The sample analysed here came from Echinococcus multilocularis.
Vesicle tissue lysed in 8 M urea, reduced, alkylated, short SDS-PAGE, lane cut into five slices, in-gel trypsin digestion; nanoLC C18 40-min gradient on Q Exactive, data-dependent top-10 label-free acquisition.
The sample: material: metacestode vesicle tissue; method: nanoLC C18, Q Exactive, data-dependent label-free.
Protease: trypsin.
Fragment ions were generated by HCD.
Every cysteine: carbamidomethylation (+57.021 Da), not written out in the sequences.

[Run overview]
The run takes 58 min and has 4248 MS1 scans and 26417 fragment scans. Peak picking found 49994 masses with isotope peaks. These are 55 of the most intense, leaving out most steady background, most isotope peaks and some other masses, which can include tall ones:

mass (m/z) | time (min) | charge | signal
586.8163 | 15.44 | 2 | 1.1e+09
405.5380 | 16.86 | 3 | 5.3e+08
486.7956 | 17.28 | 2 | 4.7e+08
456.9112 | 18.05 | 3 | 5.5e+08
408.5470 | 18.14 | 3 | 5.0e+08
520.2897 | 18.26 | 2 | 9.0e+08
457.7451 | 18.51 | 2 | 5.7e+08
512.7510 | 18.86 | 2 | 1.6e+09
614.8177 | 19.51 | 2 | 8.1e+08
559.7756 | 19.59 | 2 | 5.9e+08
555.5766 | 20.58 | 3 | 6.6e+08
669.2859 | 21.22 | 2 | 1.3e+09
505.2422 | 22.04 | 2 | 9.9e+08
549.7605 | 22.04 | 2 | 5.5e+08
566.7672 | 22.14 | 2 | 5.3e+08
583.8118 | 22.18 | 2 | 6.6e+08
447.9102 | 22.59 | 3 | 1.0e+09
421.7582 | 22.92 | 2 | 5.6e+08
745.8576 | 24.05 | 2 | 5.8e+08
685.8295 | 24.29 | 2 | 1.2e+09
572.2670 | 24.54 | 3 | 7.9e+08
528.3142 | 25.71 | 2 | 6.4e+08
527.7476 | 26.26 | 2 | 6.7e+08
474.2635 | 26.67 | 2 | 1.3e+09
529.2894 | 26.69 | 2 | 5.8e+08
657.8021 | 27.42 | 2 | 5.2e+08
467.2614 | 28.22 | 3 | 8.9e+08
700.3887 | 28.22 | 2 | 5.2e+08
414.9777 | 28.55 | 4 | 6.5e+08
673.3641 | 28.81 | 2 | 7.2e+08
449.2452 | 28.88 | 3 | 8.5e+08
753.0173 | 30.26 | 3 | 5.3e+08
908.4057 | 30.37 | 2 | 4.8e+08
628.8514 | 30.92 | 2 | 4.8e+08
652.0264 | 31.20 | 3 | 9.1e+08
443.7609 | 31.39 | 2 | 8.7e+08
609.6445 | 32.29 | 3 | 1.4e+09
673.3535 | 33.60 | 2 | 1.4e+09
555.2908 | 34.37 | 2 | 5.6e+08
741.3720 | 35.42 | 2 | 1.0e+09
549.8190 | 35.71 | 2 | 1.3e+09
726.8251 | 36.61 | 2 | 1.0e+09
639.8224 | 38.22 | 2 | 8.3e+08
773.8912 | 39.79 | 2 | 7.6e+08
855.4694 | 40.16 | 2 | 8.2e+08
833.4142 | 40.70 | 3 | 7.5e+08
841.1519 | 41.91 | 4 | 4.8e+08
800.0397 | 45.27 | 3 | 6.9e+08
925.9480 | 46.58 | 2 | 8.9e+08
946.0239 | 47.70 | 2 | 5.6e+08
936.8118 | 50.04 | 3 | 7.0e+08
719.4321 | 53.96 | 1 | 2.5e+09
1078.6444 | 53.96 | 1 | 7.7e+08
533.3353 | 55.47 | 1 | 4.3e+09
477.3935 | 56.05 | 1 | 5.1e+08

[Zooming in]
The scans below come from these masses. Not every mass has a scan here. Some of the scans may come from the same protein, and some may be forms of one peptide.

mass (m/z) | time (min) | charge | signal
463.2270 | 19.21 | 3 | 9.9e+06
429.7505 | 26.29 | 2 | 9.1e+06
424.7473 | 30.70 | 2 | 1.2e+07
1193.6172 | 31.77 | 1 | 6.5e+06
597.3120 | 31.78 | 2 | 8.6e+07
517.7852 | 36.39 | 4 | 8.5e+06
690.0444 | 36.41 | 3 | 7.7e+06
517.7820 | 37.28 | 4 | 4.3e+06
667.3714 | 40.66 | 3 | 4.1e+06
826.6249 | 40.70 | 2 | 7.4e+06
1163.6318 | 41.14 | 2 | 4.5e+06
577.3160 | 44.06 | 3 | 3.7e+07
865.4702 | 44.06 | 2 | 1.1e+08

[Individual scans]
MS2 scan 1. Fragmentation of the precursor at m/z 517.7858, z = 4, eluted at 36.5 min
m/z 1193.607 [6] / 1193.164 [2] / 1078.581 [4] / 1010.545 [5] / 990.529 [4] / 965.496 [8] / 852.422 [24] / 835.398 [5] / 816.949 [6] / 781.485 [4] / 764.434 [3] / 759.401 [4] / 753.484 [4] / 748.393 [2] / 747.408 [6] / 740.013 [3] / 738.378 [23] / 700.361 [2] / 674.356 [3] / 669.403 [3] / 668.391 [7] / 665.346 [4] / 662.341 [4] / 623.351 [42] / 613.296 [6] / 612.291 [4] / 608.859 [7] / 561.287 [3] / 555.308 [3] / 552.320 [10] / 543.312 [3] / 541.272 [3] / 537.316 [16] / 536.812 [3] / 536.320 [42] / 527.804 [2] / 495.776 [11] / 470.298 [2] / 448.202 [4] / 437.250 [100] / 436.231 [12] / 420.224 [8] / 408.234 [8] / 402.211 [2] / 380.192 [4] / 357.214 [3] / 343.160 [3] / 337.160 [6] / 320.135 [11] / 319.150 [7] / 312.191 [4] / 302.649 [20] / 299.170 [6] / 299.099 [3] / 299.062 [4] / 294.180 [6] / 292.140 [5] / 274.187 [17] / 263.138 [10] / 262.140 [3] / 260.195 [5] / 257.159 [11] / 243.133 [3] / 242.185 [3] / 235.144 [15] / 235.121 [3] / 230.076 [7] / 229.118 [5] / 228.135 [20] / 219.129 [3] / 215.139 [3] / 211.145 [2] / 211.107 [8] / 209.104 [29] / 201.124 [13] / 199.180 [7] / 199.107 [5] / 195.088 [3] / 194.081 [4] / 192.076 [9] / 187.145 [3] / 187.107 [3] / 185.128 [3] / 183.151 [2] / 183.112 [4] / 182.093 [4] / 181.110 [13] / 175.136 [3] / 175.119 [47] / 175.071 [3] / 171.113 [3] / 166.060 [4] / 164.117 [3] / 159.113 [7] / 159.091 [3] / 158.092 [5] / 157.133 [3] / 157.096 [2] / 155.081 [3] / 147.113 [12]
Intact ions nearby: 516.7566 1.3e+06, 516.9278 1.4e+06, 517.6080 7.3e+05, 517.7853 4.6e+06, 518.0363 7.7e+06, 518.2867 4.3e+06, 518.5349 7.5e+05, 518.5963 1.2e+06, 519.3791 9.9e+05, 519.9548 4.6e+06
Fragment matches: 175.119 is y1 +R | 274.187 is y2 +V | 437.250 is y3 +Y | 219.129 is y3²⁺ | 536.320 is y4 +V | 623.351 is y5 +S | 738.378 is y6 +D | 852.422 is y7 +N | 965.496 is y8 +L | 1078.581 is y9 +L | 1193.607 is y10 +D | 816.949 is y14²⁺ | 228.135 is b2 +VQ | 299.170 is b3 +A | 436.231 is b4 +H | 747.408 is b7 +PTL | 990.529 is b9 +KD | 495.776 is b9²⁺ | 552.320 is b10²⁺ +L | 608.859 is b11²⁺ +L | 158.092 is y1-NH3 | 257.159 is y2-NH3 | 420.224 is y3-NH3 | 835.398 is y7-NH3 | 211.107 is b2-NH3 | 543.312 is b10-H2O²⁺ | 408.234 is a4 | 159.113 is int SV-CO | 171.113 is int PT-CO | 181.110 is int AH-CO | 187.107 is int SV | 187.145 is int TL-CO | 199.107 is int PT | 201.124 is int DL-CO | 209.104 is int AH | 215.139 is int TL | 229.118 is int DL | 230.076 is int ND | 235.121 is int HP | 235.144 is int VY-CO | 242.185 is int LK | 263.138 is int VY | 294.180 is int PTL-H2O | 312.191 is int PTL | 337.160 is int QAH | 343.160 is int LND | 357.214 is int LKD | 470.298 is int LKDL
Rank 1: VQAHPTLKDLLNDSVYVR 99%
Source protein: Stress-induced-phosphoprotein 1 (EmuJ_000264900, A0A087W2F4)

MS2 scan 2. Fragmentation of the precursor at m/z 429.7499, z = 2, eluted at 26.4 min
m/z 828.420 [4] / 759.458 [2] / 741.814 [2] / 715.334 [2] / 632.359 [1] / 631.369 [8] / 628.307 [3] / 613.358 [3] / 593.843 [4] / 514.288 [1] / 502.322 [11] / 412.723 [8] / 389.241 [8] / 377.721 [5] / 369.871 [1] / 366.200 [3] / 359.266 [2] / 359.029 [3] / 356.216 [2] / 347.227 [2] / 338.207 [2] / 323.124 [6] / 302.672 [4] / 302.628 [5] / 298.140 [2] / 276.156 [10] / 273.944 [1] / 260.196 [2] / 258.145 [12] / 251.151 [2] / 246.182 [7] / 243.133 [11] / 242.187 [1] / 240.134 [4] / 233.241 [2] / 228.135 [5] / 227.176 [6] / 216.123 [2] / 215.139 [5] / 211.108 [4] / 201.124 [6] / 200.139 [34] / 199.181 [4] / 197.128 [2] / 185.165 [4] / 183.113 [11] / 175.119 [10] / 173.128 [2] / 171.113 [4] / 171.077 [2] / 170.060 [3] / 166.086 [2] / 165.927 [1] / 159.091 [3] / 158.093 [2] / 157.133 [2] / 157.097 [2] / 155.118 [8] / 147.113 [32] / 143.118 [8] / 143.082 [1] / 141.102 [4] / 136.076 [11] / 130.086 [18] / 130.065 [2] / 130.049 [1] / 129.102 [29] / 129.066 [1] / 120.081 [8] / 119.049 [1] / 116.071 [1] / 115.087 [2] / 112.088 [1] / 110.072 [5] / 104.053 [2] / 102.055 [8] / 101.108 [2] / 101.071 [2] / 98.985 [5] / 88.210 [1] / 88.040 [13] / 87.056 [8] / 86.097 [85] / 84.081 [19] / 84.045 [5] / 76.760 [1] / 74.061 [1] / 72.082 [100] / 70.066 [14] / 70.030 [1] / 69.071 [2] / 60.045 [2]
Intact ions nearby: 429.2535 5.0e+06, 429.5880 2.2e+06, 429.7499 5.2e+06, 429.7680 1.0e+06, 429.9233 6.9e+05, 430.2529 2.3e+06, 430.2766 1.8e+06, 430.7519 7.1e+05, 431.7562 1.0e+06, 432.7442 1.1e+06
Fragment matches: 147.113 is y1 +K | 276.156 is y2 +E | 389.241 is y3 +L | 502.322 is y4 +L | 631.369 is y5 +E | 228.135 is b2 +NL | 129.102 is y1-H2O | 130.086 is y1-NH3 | 258.145 is y2-H2O | 613.358 is y5-H2O | 211.108 is b2-NH3 | 87.056 is a1 | 200.139 is a2 | 338.207 is int LEL-H2O | 356.216 is int LEL | 84.045 is Imm-E-H2O | 84.081 is Imm-K-NH3 | 86.097 is Imm-L/I | 101.108 is Imm-K | 102.055 is Imm-E
Rank 1: NLELLEK 90%
Source protein: Stress-induced-phosphoprotein 1 (EmuJ_000264900, A0A087W2F4)

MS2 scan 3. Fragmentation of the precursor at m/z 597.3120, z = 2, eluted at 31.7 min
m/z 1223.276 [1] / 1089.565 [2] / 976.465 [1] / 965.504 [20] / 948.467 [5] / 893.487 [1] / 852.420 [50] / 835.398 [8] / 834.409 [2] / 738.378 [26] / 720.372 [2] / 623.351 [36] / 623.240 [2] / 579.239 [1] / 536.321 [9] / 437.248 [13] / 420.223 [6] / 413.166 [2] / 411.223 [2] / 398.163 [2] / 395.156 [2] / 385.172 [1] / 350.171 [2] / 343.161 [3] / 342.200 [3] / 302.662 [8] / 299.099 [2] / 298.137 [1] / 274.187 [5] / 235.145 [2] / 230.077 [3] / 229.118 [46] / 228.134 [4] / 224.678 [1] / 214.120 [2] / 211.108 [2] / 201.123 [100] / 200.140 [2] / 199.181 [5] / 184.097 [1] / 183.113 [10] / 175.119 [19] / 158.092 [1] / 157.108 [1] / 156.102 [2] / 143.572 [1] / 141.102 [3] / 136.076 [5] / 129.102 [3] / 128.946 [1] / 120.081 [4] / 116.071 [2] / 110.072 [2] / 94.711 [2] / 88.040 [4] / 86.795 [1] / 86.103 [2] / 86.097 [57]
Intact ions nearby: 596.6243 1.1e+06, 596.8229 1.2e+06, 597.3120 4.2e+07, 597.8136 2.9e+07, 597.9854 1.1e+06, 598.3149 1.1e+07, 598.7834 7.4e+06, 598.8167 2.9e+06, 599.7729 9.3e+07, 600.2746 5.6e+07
Relative to scan 1, this peptide measures about 874.50 Da lighter. The peaks in common include scan 1's y1, y2, y3, y4, y5, y6, y7 and y8.
Fragment matches: 175.119 is y1 +R | 274.187 is y2 +V | 437.248 is y3 +Y | 536.321 is y4 +V | 623.351 is y5 +S | 738.378 is y6 +D | 852.420 is y7 +N | 965.504 is y8 +L | 229.118 is b2 +DL | 342.200 is b3 +L | 157.108 is y1-H2O | 158.092 is y1-NH3 | 420.223 is y3-NH3 | 720.372 is y6-H2O | 834.409 is y7-H2O | 835.398 is y7-NH3 | 211.108 is b2-H2O | 88.040 is a1 | 201.123 is a2 | 200.140 is int LN-CO | 228.134 is int LN | 230.077 is int ND | 343.161 is int LND | 350.171 is int SVY | 86.097 is Imm-L/I | 136.076 is Imm-Y
Rank 1: DLLNDSVYVR 99%
Source protein: Stress-induced-phosphoprotein 1 (EmuJ_000264900, A0A087W2F4)

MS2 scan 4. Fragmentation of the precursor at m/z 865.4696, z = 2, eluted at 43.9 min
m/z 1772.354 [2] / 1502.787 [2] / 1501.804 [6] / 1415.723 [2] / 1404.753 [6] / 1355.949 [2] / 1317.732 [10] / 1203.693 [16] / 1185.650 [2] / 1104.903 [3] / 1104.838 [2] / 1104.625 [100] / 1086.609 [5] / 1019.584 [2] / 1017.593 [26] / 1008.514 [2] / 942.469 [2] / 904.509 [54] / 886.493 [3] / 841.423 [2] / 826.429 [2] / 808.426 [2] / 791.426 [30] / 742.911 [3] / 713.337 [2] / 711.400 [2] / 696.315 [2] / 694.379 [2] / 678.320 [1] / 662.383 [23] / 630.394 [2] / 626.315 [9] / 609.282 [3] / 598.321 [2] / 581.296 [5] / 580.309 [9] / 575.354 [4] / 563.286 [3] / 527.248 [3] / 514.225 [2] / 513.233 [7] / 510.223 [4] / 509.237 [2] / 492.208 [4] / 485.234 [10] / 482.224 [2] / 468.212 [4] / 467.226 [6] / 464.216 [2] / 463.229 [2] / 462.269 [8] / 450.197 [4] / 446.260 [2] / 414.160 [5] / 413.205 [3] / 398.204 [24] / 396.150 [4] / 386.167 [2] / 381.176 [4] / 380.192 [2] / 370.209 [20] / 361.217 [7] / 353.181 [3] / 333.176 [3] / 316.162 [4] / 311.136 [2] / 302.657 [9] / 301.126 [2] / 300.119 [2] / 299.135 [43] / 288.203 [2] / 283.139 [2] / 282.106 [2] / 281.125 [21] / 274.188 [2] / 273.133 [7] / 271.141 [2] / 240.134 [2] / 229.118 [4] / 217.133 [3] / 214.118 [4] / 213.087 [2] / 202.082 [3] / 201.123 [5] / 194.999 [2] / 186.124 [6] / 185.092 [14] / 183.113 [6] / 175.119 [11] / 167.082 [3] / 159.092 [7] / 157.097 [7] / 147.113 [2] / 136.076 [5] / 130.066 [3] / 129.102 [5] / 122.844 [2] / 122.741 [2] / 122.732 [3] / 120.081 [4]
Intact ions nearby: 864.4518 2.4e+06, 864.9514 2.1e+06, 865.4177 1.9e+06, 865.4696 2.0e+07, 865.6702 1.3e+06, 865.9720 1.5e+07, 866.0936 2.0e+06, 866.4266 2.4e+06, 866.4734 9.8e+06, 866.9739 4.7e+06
Fragment matches: 175.119 is y1 +R | 274.188 is y2 +V | 361.217 is y3 +S | 462.269 is y4 +T | 575.354 is y5 +L | 662.383 is y6 +S | 791.426 is y7 +E | 904.509 is y8 +L | 1017.593 is y9 +I | 1104.625 is y10 +S | 1203.693 is y11 +V | 1317.732 is y12 +N | 1404.753 is y13 +S | 1501.804 is y14 +P | 229.118 is b2 +LD | 413.205 is b4 +PS | 527.248 is b5 +N | 626.315 is b6 +V | 713.337 is b7 +S | 826.429 is b8 +I | 886.493 is y8-H2O | 1086.609 is y10-H2O | 694.379 is y13-NH3²⁺ | 742.911 is y14-NH3²⁺ | 509.237 is b5-H2O | 510.223 is b5-NH3 | 609.282 is b6-NH3 | 696.315 is b7-NH3 | 808.426 is b8-H2O | 201.123 is a2 | 598.321 is a6 | 157.097 is int PS-CO | 167.082 is int PS-H2O | 185.092 is int PS | 186.124 is int NV-CO | 202.082 is int SN | 213.087 is int DP | 214.118 is int NV | 281.125 is int PSN-H2O | 282.106 is int DPS-H2O | 299.135 is int PSN | 300.119 is int DPS | 398.204 is int PSNV | 414.160 is int DPSN | 485.234 is int PSNVS
Rank 1: LDPSNVSILESLTSVR 99%
Source protein: Stress-induced-phosphoprotein 1 (EmuJ_000264900, A0A087W2F4)

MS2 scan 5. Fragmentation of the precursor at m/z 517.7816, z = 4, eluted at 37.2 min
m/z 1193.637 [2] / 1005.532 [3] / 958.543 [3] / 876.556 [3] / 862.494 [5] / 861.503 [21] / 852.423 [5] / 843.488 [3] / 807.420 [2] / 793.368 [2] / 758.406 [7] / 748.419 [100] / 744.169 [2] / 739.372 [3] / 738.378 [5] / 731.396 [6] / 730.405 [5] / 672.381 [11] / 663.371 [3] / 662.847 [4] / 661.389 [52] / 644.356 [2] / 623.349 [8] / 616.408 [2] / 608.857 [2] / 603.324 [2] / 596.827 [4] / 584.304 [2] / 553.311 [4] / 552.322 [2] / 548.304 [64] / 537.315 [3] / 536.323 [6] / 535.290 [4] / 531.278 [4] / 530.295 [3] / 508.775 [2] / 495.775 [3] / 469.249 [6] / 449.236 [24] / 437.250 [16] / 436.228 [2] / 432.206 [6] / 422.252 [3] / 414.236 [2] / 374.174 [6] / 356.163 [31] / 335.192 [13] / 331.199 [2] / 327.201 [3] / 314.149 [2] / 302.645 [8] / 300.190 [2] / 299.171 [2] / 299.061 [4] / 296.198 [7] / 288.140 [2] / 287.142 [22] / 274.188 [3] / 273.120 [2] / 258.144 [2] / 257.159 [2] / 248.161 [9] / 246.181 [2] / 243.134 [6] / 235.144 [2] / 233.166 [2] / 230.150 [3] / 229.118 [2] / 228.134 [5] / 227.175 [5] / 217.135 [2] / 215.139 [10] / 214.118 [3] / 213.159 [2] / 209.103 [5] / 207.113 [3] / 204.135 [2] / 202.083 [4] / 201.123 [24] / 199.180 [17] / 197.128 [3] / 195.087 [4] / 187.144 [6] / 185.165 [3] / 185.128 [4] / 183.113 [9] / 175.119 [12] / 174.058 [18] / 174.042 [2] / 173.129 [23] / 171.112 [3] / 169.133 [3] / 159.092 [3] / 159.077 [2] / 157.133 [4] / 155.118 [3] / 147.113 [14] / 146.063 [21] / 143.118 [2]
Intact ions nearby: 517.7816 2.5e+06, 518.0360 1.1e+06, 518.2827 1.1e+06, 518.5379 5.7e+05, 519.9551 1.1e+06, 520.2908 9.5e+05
Same precursor as scan 1. Shared peaks include that scan's b11²⁺, y1, y2, y3, y4, y5, y6 and y7.
Fragment matches: 175.119 is y1 +R | 274.188 is y2 +V | 437.250 is y3 +Y | 536.323 is y4 +V | 623.349 is y5 +S | 738.378 is y6 +D | 852.423 is y7 +N | 228.134 is b2 +VQ | 299.171 is b3 +A | 436.228 is b4 +H | 495.775 is b9²⁺ | 552.322 is b10²⁺ +L | 608.857 is b11²⁺ +L | 257.159 is y2-NH3 | 531.278 is y9-NH3²⁺ | 258.144 is b5-H2O²⁺ | 758.406 is b14-NH3²⁺
Rank 1: VQAHPTLKDLLNDSVYVR 90%
Source protein: Stress-induced-phosphoprotein 1 (EmuJ_000264900, A0A087W2F4)

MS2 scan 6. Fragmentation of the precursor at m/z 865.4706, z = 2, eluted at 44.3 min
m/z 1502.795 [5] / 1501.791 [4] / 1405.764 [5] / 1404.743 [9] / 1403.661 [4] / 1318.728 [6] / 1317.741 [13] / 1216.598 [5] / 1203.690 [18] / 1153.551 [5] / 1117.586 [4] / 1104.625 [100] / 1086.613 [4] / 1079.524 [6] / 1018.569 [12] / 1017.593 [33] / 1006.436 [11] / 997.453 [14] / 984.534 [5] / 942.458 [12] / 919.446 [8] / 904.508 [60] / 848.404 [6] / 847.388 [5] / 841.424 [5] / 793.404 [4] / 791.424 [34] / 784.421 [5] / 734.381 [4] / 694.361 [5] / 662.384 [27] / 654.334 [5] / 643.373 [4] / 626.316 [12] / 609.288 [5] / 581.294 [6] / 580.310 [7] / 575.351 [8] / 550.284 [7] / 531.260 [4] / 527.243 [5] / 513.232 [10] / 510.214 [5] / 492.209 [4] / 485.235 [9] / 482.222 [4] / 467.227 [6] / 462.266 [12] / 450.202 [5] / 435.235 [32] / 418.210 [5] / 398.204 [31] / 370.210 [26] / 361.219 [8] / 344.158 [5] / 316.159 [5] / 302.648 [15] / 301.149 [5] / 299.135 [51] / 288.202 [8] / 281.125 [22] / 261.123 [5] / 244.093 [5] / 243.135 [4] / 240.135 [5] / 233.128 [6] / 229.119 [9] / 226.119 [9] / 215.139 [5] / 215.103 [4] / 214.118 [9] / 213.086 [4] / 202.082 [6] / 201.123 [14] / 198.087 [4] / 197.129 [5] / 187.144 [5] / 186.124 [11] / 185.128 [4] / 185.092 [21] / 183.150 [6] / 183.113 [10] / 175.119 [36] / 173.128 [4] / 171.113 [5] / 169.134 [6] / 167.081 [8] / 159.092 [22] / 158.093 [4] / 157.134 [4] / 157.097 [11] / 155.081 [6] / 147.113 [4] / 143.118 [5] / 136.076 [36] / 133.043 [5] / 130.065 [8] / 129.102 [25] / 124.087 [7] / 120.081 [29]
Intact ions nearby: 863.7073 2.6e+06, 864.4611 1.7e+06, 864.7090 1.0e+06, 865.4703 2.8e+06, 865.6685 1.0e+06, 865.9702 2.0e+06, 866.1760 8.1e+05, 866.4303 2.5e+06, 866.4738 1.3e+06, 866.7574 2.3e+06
The same precursor as scan 4 and at about the same time. Recurring here: that scan's y5, y6, y7, y8, y9, y10, y11 and y12.
Fragment matches: 175.119 is y1 +R | 361.219 is y3 +SV | 462.266 is y4 +T | 575.351 is y5 +L | 662.384 is y6 +S | 791.424 is y7 +E | 904.508 is y8 +L | 1017.593 is y9 +I | 1104.625 is y10 +S | 1203.690 is y11 +V | 1317.741 is y12 +N | 229.119 is b2 +LD | 527.243 is b5 +PSN | 626.316 is b6 +V | 158.093 is y1-NH3 | 1086.613 is y10-H2O | 510.214 is b5-NH3 | 609.288 is b6-NH3 | 201.123 is a2 | 281.125 is int PSN-H2O | 299.135 is int PSN | 301.149 is int SNV | 398.204 is int PSNV | 485.235 is int PSNVS
Rank 1: LDPSNVSILESLTSVR 99%
Source protein: Stress-induced-phosphoprotein 1 (EmuJ_000264900, A0A087W2F4)

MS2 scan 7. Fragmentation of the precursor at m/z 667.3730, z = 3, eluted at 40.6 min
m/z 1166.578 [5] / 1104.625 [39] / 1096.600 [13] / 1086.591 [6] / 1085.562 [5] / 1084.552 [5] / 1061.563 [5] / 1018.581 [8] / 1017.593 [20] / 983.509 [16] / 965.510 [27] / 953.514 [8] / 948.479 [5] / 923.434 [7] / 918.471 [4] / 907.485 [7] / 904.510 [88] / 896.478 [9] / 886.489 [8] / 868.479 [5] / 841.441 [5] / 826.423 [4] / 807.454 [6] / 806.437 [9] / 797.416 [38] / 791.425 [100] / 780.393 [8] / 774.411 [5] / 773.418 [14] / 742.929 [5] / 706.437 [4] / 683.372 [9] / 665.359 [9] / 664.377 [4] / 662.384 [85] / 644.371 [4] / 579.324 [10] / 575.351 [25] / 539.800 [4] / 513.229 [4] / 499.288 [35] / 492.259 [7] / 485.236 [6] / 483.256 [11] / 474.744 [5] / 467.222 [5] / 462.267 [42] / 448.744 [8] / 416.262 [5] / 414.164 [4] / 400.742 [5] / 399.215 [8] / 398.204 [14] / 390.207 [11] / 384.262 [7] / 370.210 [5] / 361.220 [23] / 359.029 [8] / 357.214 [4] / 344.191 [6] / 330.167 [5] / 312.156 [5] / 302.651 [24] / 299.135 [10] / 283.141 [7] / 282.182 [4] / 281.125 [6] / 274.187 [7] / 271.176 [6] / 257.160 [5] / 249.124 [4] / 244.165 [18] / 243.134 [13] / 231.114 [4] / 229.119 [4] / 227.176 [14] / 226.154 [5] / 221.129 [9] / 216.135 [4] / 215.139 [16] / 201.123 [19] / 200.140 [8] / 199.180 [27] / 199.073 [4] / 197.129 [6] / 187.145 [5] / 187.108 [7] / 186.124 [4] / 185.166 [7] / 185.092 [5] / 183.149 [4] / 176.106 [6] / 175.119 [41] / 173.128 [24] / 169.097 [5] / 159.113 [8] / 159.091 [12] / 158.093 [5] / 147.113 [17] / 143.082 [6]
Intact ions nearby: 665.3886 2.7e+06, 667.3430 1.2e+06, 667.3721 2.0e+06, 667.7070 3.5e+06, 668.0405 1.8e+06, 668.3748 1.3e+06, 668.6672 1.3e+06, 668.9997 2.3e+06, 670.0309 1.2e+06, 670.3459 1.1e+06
Against scan 6, the neutral mass is about 270.17 Da heavier. Shared peaks include that scan's y3, y4, y5, y6, y7, y8, y9 and y10. Shifted by that mass: scan 6's b2 to 499.288 (b5 here), b5 to 797.416 (b8 here), b6 to 896.478 (b9 here).
Fragment matches: 175.119 is y1 +R | 274.187 is y2 +V | 361.220 is y3 +S | 462.267 is y4 +T | 575.351 is y5 +L | 662.384 is y6 +S | 791.425 is y7 +E | 904.510 is y8 +L | 1017.593 is y9 +I | 1104.625 is y10 +S | 143.082 is b2 +AA | 271.176 is b3 +K | 384.262 is b4 +L | 499.288 is b5 +D | 683.372 is b7 +PS | 797.416 is b8 +N | 399.215 is b8²⁺ | 896.478 is b9 +V | 448.744 is b9²⁺ | 983.509 is b10 +S | 492.259 is b10²⁺ | 1096.600 is b11 +I | 158.093 is y1-NH3 | 257.160 is y2-NH3 | 344.191 is y3-NH3 | 644.371 is y6-H2O | 773.418 is y7-H2O | 665.359 is b7-H2O | 780.393 is b8-NH3 | 390.207 is b8-H2O²⁺ | 965.510 is b10-H2O | 483.256 is b10-H2O²⁺ | 539.800 is b11-H2O²⁺ | 159.113 is int VS-CO | 169.097 is int VS-H2O | 173.128 is int SI-CO | 185.092 is int PS | 187.108 is int VS | 187.145 is int LT-CO | 197.129 is int LT-H2O | 199.180 is int IL-CO | 200.140 is int AK | 201.123 is int SI | 215.139 is int LT | 227.176 is int IL | 229.119 is int LD | 243.134 is int LE | 281.125 is int PSN-H2O | 299.135 is int PSN | 312.156 is int LES-H2O | 330.167 is int LES | 357.214 is int KLD | 398.204 is int PSNV | 414.164 is int DPSN | 485.236 is int PSNVS
Rank 1: AAKLDPSNVSILESLTSVR 99%
Source protein: Stress-induced-phosphoprotein 1 (EmuJ_000264900, A0A087W2F4)

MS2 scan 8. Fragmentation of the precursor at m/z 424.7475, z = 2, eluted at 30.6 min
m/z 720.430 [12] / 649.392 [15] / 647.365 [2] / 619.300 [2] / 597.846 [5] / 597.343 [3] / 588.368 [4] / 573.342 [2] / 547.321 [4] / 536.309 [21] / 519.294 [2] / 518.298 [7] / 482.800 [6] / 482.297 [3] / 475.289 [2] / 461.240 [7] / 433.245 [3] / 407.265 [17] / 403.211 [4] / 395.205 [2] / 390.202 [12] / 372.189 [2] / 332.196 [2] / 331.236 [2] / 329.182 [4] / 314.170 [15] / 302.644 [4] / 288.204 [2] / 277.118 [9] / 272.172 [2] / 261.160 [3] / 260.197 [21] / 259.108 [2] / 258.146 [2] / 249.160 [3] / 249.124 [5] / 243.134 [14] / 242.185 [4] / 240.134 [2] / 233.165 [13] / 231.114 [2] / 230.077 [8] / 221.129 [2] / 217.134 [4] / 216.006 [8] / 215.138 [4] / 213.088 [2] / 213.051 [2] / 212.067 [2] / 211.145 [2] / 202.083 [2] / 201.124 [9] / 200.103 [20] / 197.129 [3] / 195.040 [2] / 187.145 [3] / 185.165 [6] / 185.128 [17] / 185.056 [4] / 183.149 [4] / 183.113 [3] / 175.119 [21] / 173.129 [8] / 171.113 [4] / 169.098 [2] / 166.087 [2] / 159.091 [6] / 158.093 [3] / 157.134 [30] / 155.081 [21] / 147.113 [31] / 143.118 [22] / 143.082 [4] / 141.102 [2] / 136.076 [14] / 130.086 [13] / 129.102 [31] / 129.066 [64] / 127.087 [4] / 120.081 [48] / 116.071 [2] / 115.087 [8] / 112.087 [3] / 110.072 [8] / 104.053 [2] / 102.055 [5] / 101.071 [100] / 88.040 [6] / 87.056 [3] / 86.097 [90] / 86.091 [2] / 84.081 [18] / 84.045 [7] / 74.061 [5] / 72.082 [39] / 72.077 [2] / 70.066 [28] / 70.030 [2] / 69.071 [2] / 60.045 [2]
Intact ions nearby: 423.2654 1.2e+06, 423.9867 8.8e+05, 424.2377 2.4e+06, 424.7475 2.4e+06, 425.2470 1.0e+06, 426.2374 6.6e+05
Fragment matches: 147.113 is y1 +K | 260.197 is y2 +L | 407.265 is y3 +F | 536.309 is y4 +E | 649.392 is y5 +L | 720.430 is y6 +A | 129.066 is b2 +GA | 200.103 is b3 +A | 129.102 is y1-H2O | 130.086 is y1-NH3 | 242.185 is y2-H2O | 518.298 is y4-H2O | 101.071 is a2 | 115.087 is int AA-CO | 143.082 is int AA | 157.134 is int AL-CO | 185.128 is int AL | 215.138 is int LE-CO | 233.165 is int FL-CO | 243.134 is int LE | 249.124 is int EF-CO | 259.108 is int EF-H2O | 261.160 is int FL | 277.118 is int EF | 314.170 is int ALE | 372.189 is int LEF-H2O | 390.202 is int LEF | 461.240 is int ALEF | 84.045 is Imm-E-H2O | 84.081 is Imm-K-NH3 | 86.097 is Imm-L/I | 102.055 is Imm-E | 120.081 is Imm-F
Rank 1: GAALEFLK 99%
Source protein: Stress-induced-phosphoprotein 1 (EmuJ_000264900, A0A087W2F4)

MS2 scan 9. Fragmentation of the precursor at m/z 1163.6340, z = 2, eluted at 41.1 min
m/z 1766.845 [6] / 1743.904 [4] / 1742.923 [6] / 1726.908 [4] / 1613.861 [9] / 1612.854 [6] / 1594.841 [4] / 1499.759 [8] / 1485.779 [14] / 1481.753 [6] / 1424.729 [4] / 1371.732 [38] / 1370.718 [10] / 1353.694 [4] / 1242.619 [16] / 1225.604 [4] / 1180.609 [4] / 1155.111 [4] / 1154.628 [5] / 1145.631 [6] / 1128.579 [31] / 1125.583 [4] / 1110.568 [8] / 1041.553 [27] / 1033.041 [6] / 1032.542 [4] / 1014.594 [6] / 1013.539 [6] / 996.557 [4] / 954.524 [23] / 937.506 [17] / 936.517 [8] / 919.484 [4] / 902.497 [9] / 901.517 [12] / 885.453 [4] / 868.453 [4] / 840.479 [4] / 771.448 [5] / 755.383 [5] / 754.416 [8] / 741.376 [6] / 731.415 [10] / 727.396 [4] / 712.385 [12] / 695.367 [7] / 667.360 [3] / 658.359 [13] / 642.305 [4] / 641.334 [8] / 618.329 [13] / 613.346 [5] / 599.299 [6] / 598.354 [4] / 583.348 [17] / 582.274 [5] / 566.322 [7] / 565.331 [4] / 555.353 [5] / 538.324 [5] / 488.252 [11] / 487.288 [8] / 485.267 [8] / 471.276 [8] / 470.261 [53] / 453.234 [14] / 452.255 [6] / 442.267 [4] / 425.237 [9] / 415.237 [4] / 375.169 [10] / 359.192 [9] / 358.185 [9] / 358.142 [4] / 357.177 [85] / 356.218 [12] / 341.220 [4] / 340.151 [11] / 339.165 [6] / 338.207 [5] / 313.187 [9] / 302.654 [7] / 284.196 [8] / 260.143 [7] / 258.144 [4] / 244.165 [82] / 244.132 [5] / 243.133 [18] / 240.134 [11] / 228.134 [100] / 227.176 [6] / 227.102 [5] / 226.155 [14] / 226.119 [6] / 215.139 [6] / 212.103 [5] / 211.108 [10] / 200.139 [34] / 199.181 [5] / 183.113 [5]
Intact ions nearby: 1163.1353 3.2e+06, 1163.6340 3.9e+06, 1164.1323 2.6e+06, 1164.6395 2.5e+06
Fragment matches: 244.165 is y2 +PK | 359.192 is y3 +D | 487.288 is y4 +K | 618.329 is y5 +M | 731.415 is y6 +L | 901.517 is y8 +GL | 1014.594 is y9 +L | 1145.631 is y10 +M | 1371.732 is y12 +PE | 1485.779 is y13 +N | 1613.861 is y14 +K | 1742.923 is y15 +E | 228.134 is b2 +NL | 357.177 is b3 +E | 470.261 is b4 +L | 583.348 is b5 +L | 712.385 is b6 +E | 840.479 is b7 +K | 954.524 is b8 +N | 1180.609 is b10 +PE | 1424.729 is b12 +ML | 1481.753 is b13 +G | 741.376 is b13²⁺ | 1594.841 is b14 +L | 1041.553 is b18²⁺ | 226.155 is y2-H2O | 919.484 is y16-H2O²⁺ | 211.108 is b2-NH3 | 339.165 is b3-H2O | 340.151 is b3-NH3 | 452.255 is b4-H2O | 453.234 is b4-NH3 | 565.331 is b5-H2O | 566.322 is b5-NH3 | 695.367 is b6-NH3 | 936.517 is b8-H2O | 937.506 is b8-NH3 | 1032.542 is b18-H2O²⁺ | 1033.041 is b18-NH3²⁺ | 200.139 is a2 | 442.267 is a4 | 555.353 is a5 | 1154.628 is precursor-NH3²⁺ | 199.181 is int LL-CO | 212.103 is int NP | 215.139 is int LE-CO | 227.102 is int PE | 227.176 is int LL | 240.134 is int EK-H2O | 243.133 is int LE | 258.144 is int EK | 260.143 is int MK | 284.196 is int LGL | 338.207 is int LEL-H2O | 356.218 is int LEL | 358.142 is int PEM | 375.169 is int MKD | 415.237 is int MLGL | 488.252 is int LMKD | 641.334 is int PEMLGL
Rank 1: NLELLEKNPEMLGLLMKDPK via the M+1 peak 99%
Source protein: Stress-induced-phosphoprotein 1 (EmuJ_000264900, A0A087W2F4)

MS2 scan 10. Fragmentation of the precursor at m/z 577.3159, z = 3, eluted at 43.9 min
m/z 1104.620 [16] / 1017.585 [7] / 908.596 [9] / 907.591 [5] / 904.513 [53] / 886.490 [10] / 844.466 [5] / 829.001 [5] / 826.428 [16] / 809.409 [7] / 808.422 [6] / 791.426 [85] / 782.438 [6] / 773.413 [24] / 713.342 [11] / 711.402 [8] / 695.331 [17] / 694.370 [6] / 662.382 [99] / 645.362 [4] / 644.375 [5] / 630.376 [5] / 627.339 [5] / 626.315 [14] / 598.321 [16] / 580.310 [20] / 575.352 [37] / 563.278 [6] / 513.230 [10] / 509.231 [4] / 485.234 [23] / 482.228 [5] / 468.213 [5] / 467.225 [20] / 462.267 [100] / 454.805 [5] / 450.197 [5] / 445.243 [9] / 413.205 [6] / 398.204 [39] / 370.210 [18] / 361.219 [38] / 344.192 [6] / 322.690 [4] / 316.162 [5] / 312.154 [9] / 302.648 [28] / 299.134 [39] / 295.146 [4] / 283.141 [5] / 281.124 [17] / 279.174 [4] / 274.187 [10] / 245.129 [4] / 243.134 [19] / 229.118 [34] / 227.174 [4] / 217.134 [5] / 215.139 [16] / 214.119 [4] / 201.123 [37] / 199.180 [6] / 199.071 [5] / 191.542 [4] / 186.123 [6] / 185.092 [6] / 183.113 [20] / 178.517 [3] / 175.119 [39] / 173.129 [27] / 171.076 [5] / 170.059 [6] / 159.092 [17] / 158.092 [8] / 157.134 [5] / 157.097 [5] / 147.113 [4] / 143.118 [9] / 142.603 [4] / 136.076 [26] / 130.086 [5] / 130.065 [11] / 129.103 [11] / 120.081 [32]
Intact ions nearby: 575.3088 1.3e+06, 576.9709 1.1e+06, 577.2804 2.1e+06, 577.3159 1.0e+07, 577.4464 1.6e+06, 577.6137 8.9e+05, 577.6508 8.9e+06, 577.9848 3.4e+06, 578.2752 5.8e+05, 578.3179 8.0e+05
Same neutral mass as scan 6, in a different charge state and at about the same time. Recurring here: that scan's y3, y4, y5, y6, y7, y8, y9 and y10.
Fragment matches: 175.119 is y1 +R | 274.187 is y2 +V | 361.219 is y3 +S | 462.267 is y4 +T | 575.352 is y5 +L | 662.382 is y6 +S | 791.426 is y7 +E | 904.513 is y8 +L | 1017.585 is y9 +I | 1104.620 is y10 +S | 229.118 is b2 +LD | 413.205 is b4 +PS | 626.315 is b6 +NV | 713.342 is b7 +S | 826.428 is b8 +I | 158.092 is y1-NH3 | 344.192 is y3-NH3 | 445.243 is y4-NH3 | 279.174 is y5-H2O²⁺ | 644.375 is y6-H2O | 645.362 is y6-NH3 | 322.690 is y6-H2O²⁺ | 773.413 is y7-H2O | 886.490 is y8-H2O | 694.370 is y13-NH3²⁺ | 509.231 is b5-H2O | 695.331 is b7-H2O | 808.422 is b8-H2O | 809.409 is b8-NH3 | 201.123 is a2 | 598.321 is a6 | 157.097 is int PS-CO | 185.092 is int PS | 186.123 is int NV-CO | 199.180 is int IL-CO | 214.119 is int NV | 215.139 is int LT | 227.174 is int IL | 243.134 is int LE | 281.124 is int PSN-H2O | 299.134 is int PSN | 398.204 is int PSNV | 485.234 is int PSNVS
Rank 1: LDPSNVSILESLTSVR 99%
Source protein: Stress-induced-phosphoprotein 1 (EmuJ_000264900, A0A087W2F4)

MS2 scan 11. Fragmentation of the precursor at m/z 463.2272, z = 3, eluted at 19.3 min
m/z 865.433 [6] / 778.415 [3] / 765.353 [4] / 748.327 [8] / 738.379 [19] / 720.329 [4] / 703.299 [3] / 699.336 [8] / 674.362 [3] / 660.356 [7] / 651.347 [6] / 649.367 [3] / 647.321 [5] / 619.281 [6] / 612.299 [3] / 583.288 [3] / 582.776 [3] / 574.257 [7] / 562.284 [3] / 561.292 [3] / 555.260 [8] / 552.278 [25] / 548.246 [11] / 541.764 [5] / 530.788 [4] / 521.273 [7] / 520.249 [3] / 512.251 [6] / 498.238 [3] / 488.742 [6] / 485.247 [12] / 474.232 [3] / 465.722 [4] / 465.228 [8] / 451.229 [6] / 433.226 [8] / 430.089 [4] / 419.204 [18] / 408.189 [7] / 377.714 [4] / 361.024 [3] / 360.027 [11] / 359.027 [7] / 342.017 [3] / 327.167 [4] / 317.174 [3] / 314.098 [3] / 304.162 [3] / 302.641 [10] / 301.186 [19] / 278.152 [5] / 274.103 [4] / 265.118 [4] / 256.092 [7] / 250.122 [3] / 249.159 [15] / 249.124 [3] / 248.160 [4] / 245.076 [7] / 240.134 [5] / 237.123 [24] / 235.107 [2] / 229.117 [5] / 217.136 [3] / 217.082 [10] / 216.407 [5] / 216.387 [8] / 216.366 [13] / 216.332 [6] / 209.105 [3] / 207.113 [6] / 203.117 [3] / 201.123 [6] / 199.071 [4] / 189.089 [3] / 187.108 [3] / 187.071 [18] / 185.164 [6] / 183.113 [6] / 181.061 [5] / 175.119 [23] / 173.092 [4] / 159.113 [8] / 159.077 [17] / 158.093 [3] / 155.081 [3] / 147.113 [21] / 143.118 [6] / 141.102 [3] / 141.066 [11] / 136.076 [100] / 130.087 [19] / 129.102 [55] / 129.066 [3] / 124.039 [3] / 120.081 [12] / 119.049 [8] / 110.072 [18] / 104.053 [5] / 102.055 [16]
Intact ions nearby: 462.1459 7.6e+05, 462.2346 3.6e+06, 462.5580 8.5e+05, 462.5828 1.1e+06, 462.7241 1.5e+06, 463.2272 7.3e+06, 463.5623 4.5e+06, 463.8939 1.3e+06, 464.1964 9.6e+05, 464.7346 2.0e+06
Fragment matches: 147.113 is y1 +K | 278.152 is y2 +M | 512.251 is y4 +AY | 419.204 is b3 +RFD | 548.246 is b4 +E | 619.281 is b5 +A | 748.327 is b6 +E | 474.232 is b8²⁺ +KA | 129.102 is y1-H2O | 130.087 is y1-NH3 | 465.228 is b8-H2O²⁺ | 465.722 is b8-NH3²⁺ | 520.249 is a4 | 720.329 is a6 | 102.055 is Imm-E | 104.053 is Imm-M | 120.081 is Imm-F | 136.076 is Imm-Y
Rank 1: RFDEAEKAYMK 99%
Source protein: Stress-induced-phosphoprotein 1 (EmuJ_000264900, A0A087W2F4)
Another precursor seems to contribute: YLDESEKLCTK (3+, m/z 462.56): 248.160 is y2 | 408.189 is y3 | 521.273 is y4 | 649.367 is y5 | 778.415 is y6

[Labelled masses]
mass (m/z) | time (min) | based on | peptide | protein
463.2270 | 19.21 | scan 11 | RFDEAEKAYMK | Stress-induced-phosphoprotein 1 (A0A087W2F4)
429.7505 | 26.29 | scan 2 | NLELLEK | Stress-induced-phosphoprotein 1 (A0A087W2F4)
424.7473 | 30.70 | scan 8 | GAALEFLK | Stress-induced-phosphoprotein 1 (A0A087W2F4)
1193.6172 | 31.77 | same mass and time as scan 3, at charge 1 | DLLNDSVYVR | Stress-induced-phosphoprotein 1 (A0A087W2F4)
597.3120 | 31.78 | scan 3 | DLLNDSVYVR | Stress-induced-phosphoprotein 1 (A0A087W2F4)
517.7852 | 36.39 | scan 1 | VQAHPTLKDLLNDSVYVR | Stress-induced-phosphoprotein 1 (A0A087W2F4)
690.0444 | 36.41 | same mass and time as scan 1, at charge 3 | VQAHPTLKDLLNDSVYVR | Stress-induced-phosphoprotein 1 (A0A087W2F4)
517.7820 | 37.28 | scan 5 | VQAHPTLKDLLNDSVYVR | Stress-induced-phosphoprotein 1 (A0A087W2F4)
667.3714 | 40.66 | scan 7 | AAKLDPSNVSILESLTSVR | Stress-induced-phosphoprotein 1 (A0A087W2F4)
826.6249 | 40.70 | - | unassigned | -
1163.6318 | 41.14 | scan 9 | NLELLEKNPEMLGLLMKDPK via the M+1 peak | Stress-induced-phosphoprotein 1 (A0A087W2F4)
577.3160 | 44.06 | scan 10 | LDPSNVSILESLTSVR | Stress-induced-phosphoprotein 1 (A0A087W2F4)
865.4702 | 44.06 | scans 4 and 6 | LDPSNVSILESLTSVR | Stress-induced-phosphoprotein 1 (A0A087W2F4)

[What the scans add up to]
- Scans 1, 2, 3, 4, 5, 6, 7, 8, 9, 10 and 11: 8 peptides of Stress-induced-phosphoprotein 1 (EmuJ_000264900, A0A087W2F4). These scans cover residues 121-158 and 170-207 of its 568 residues.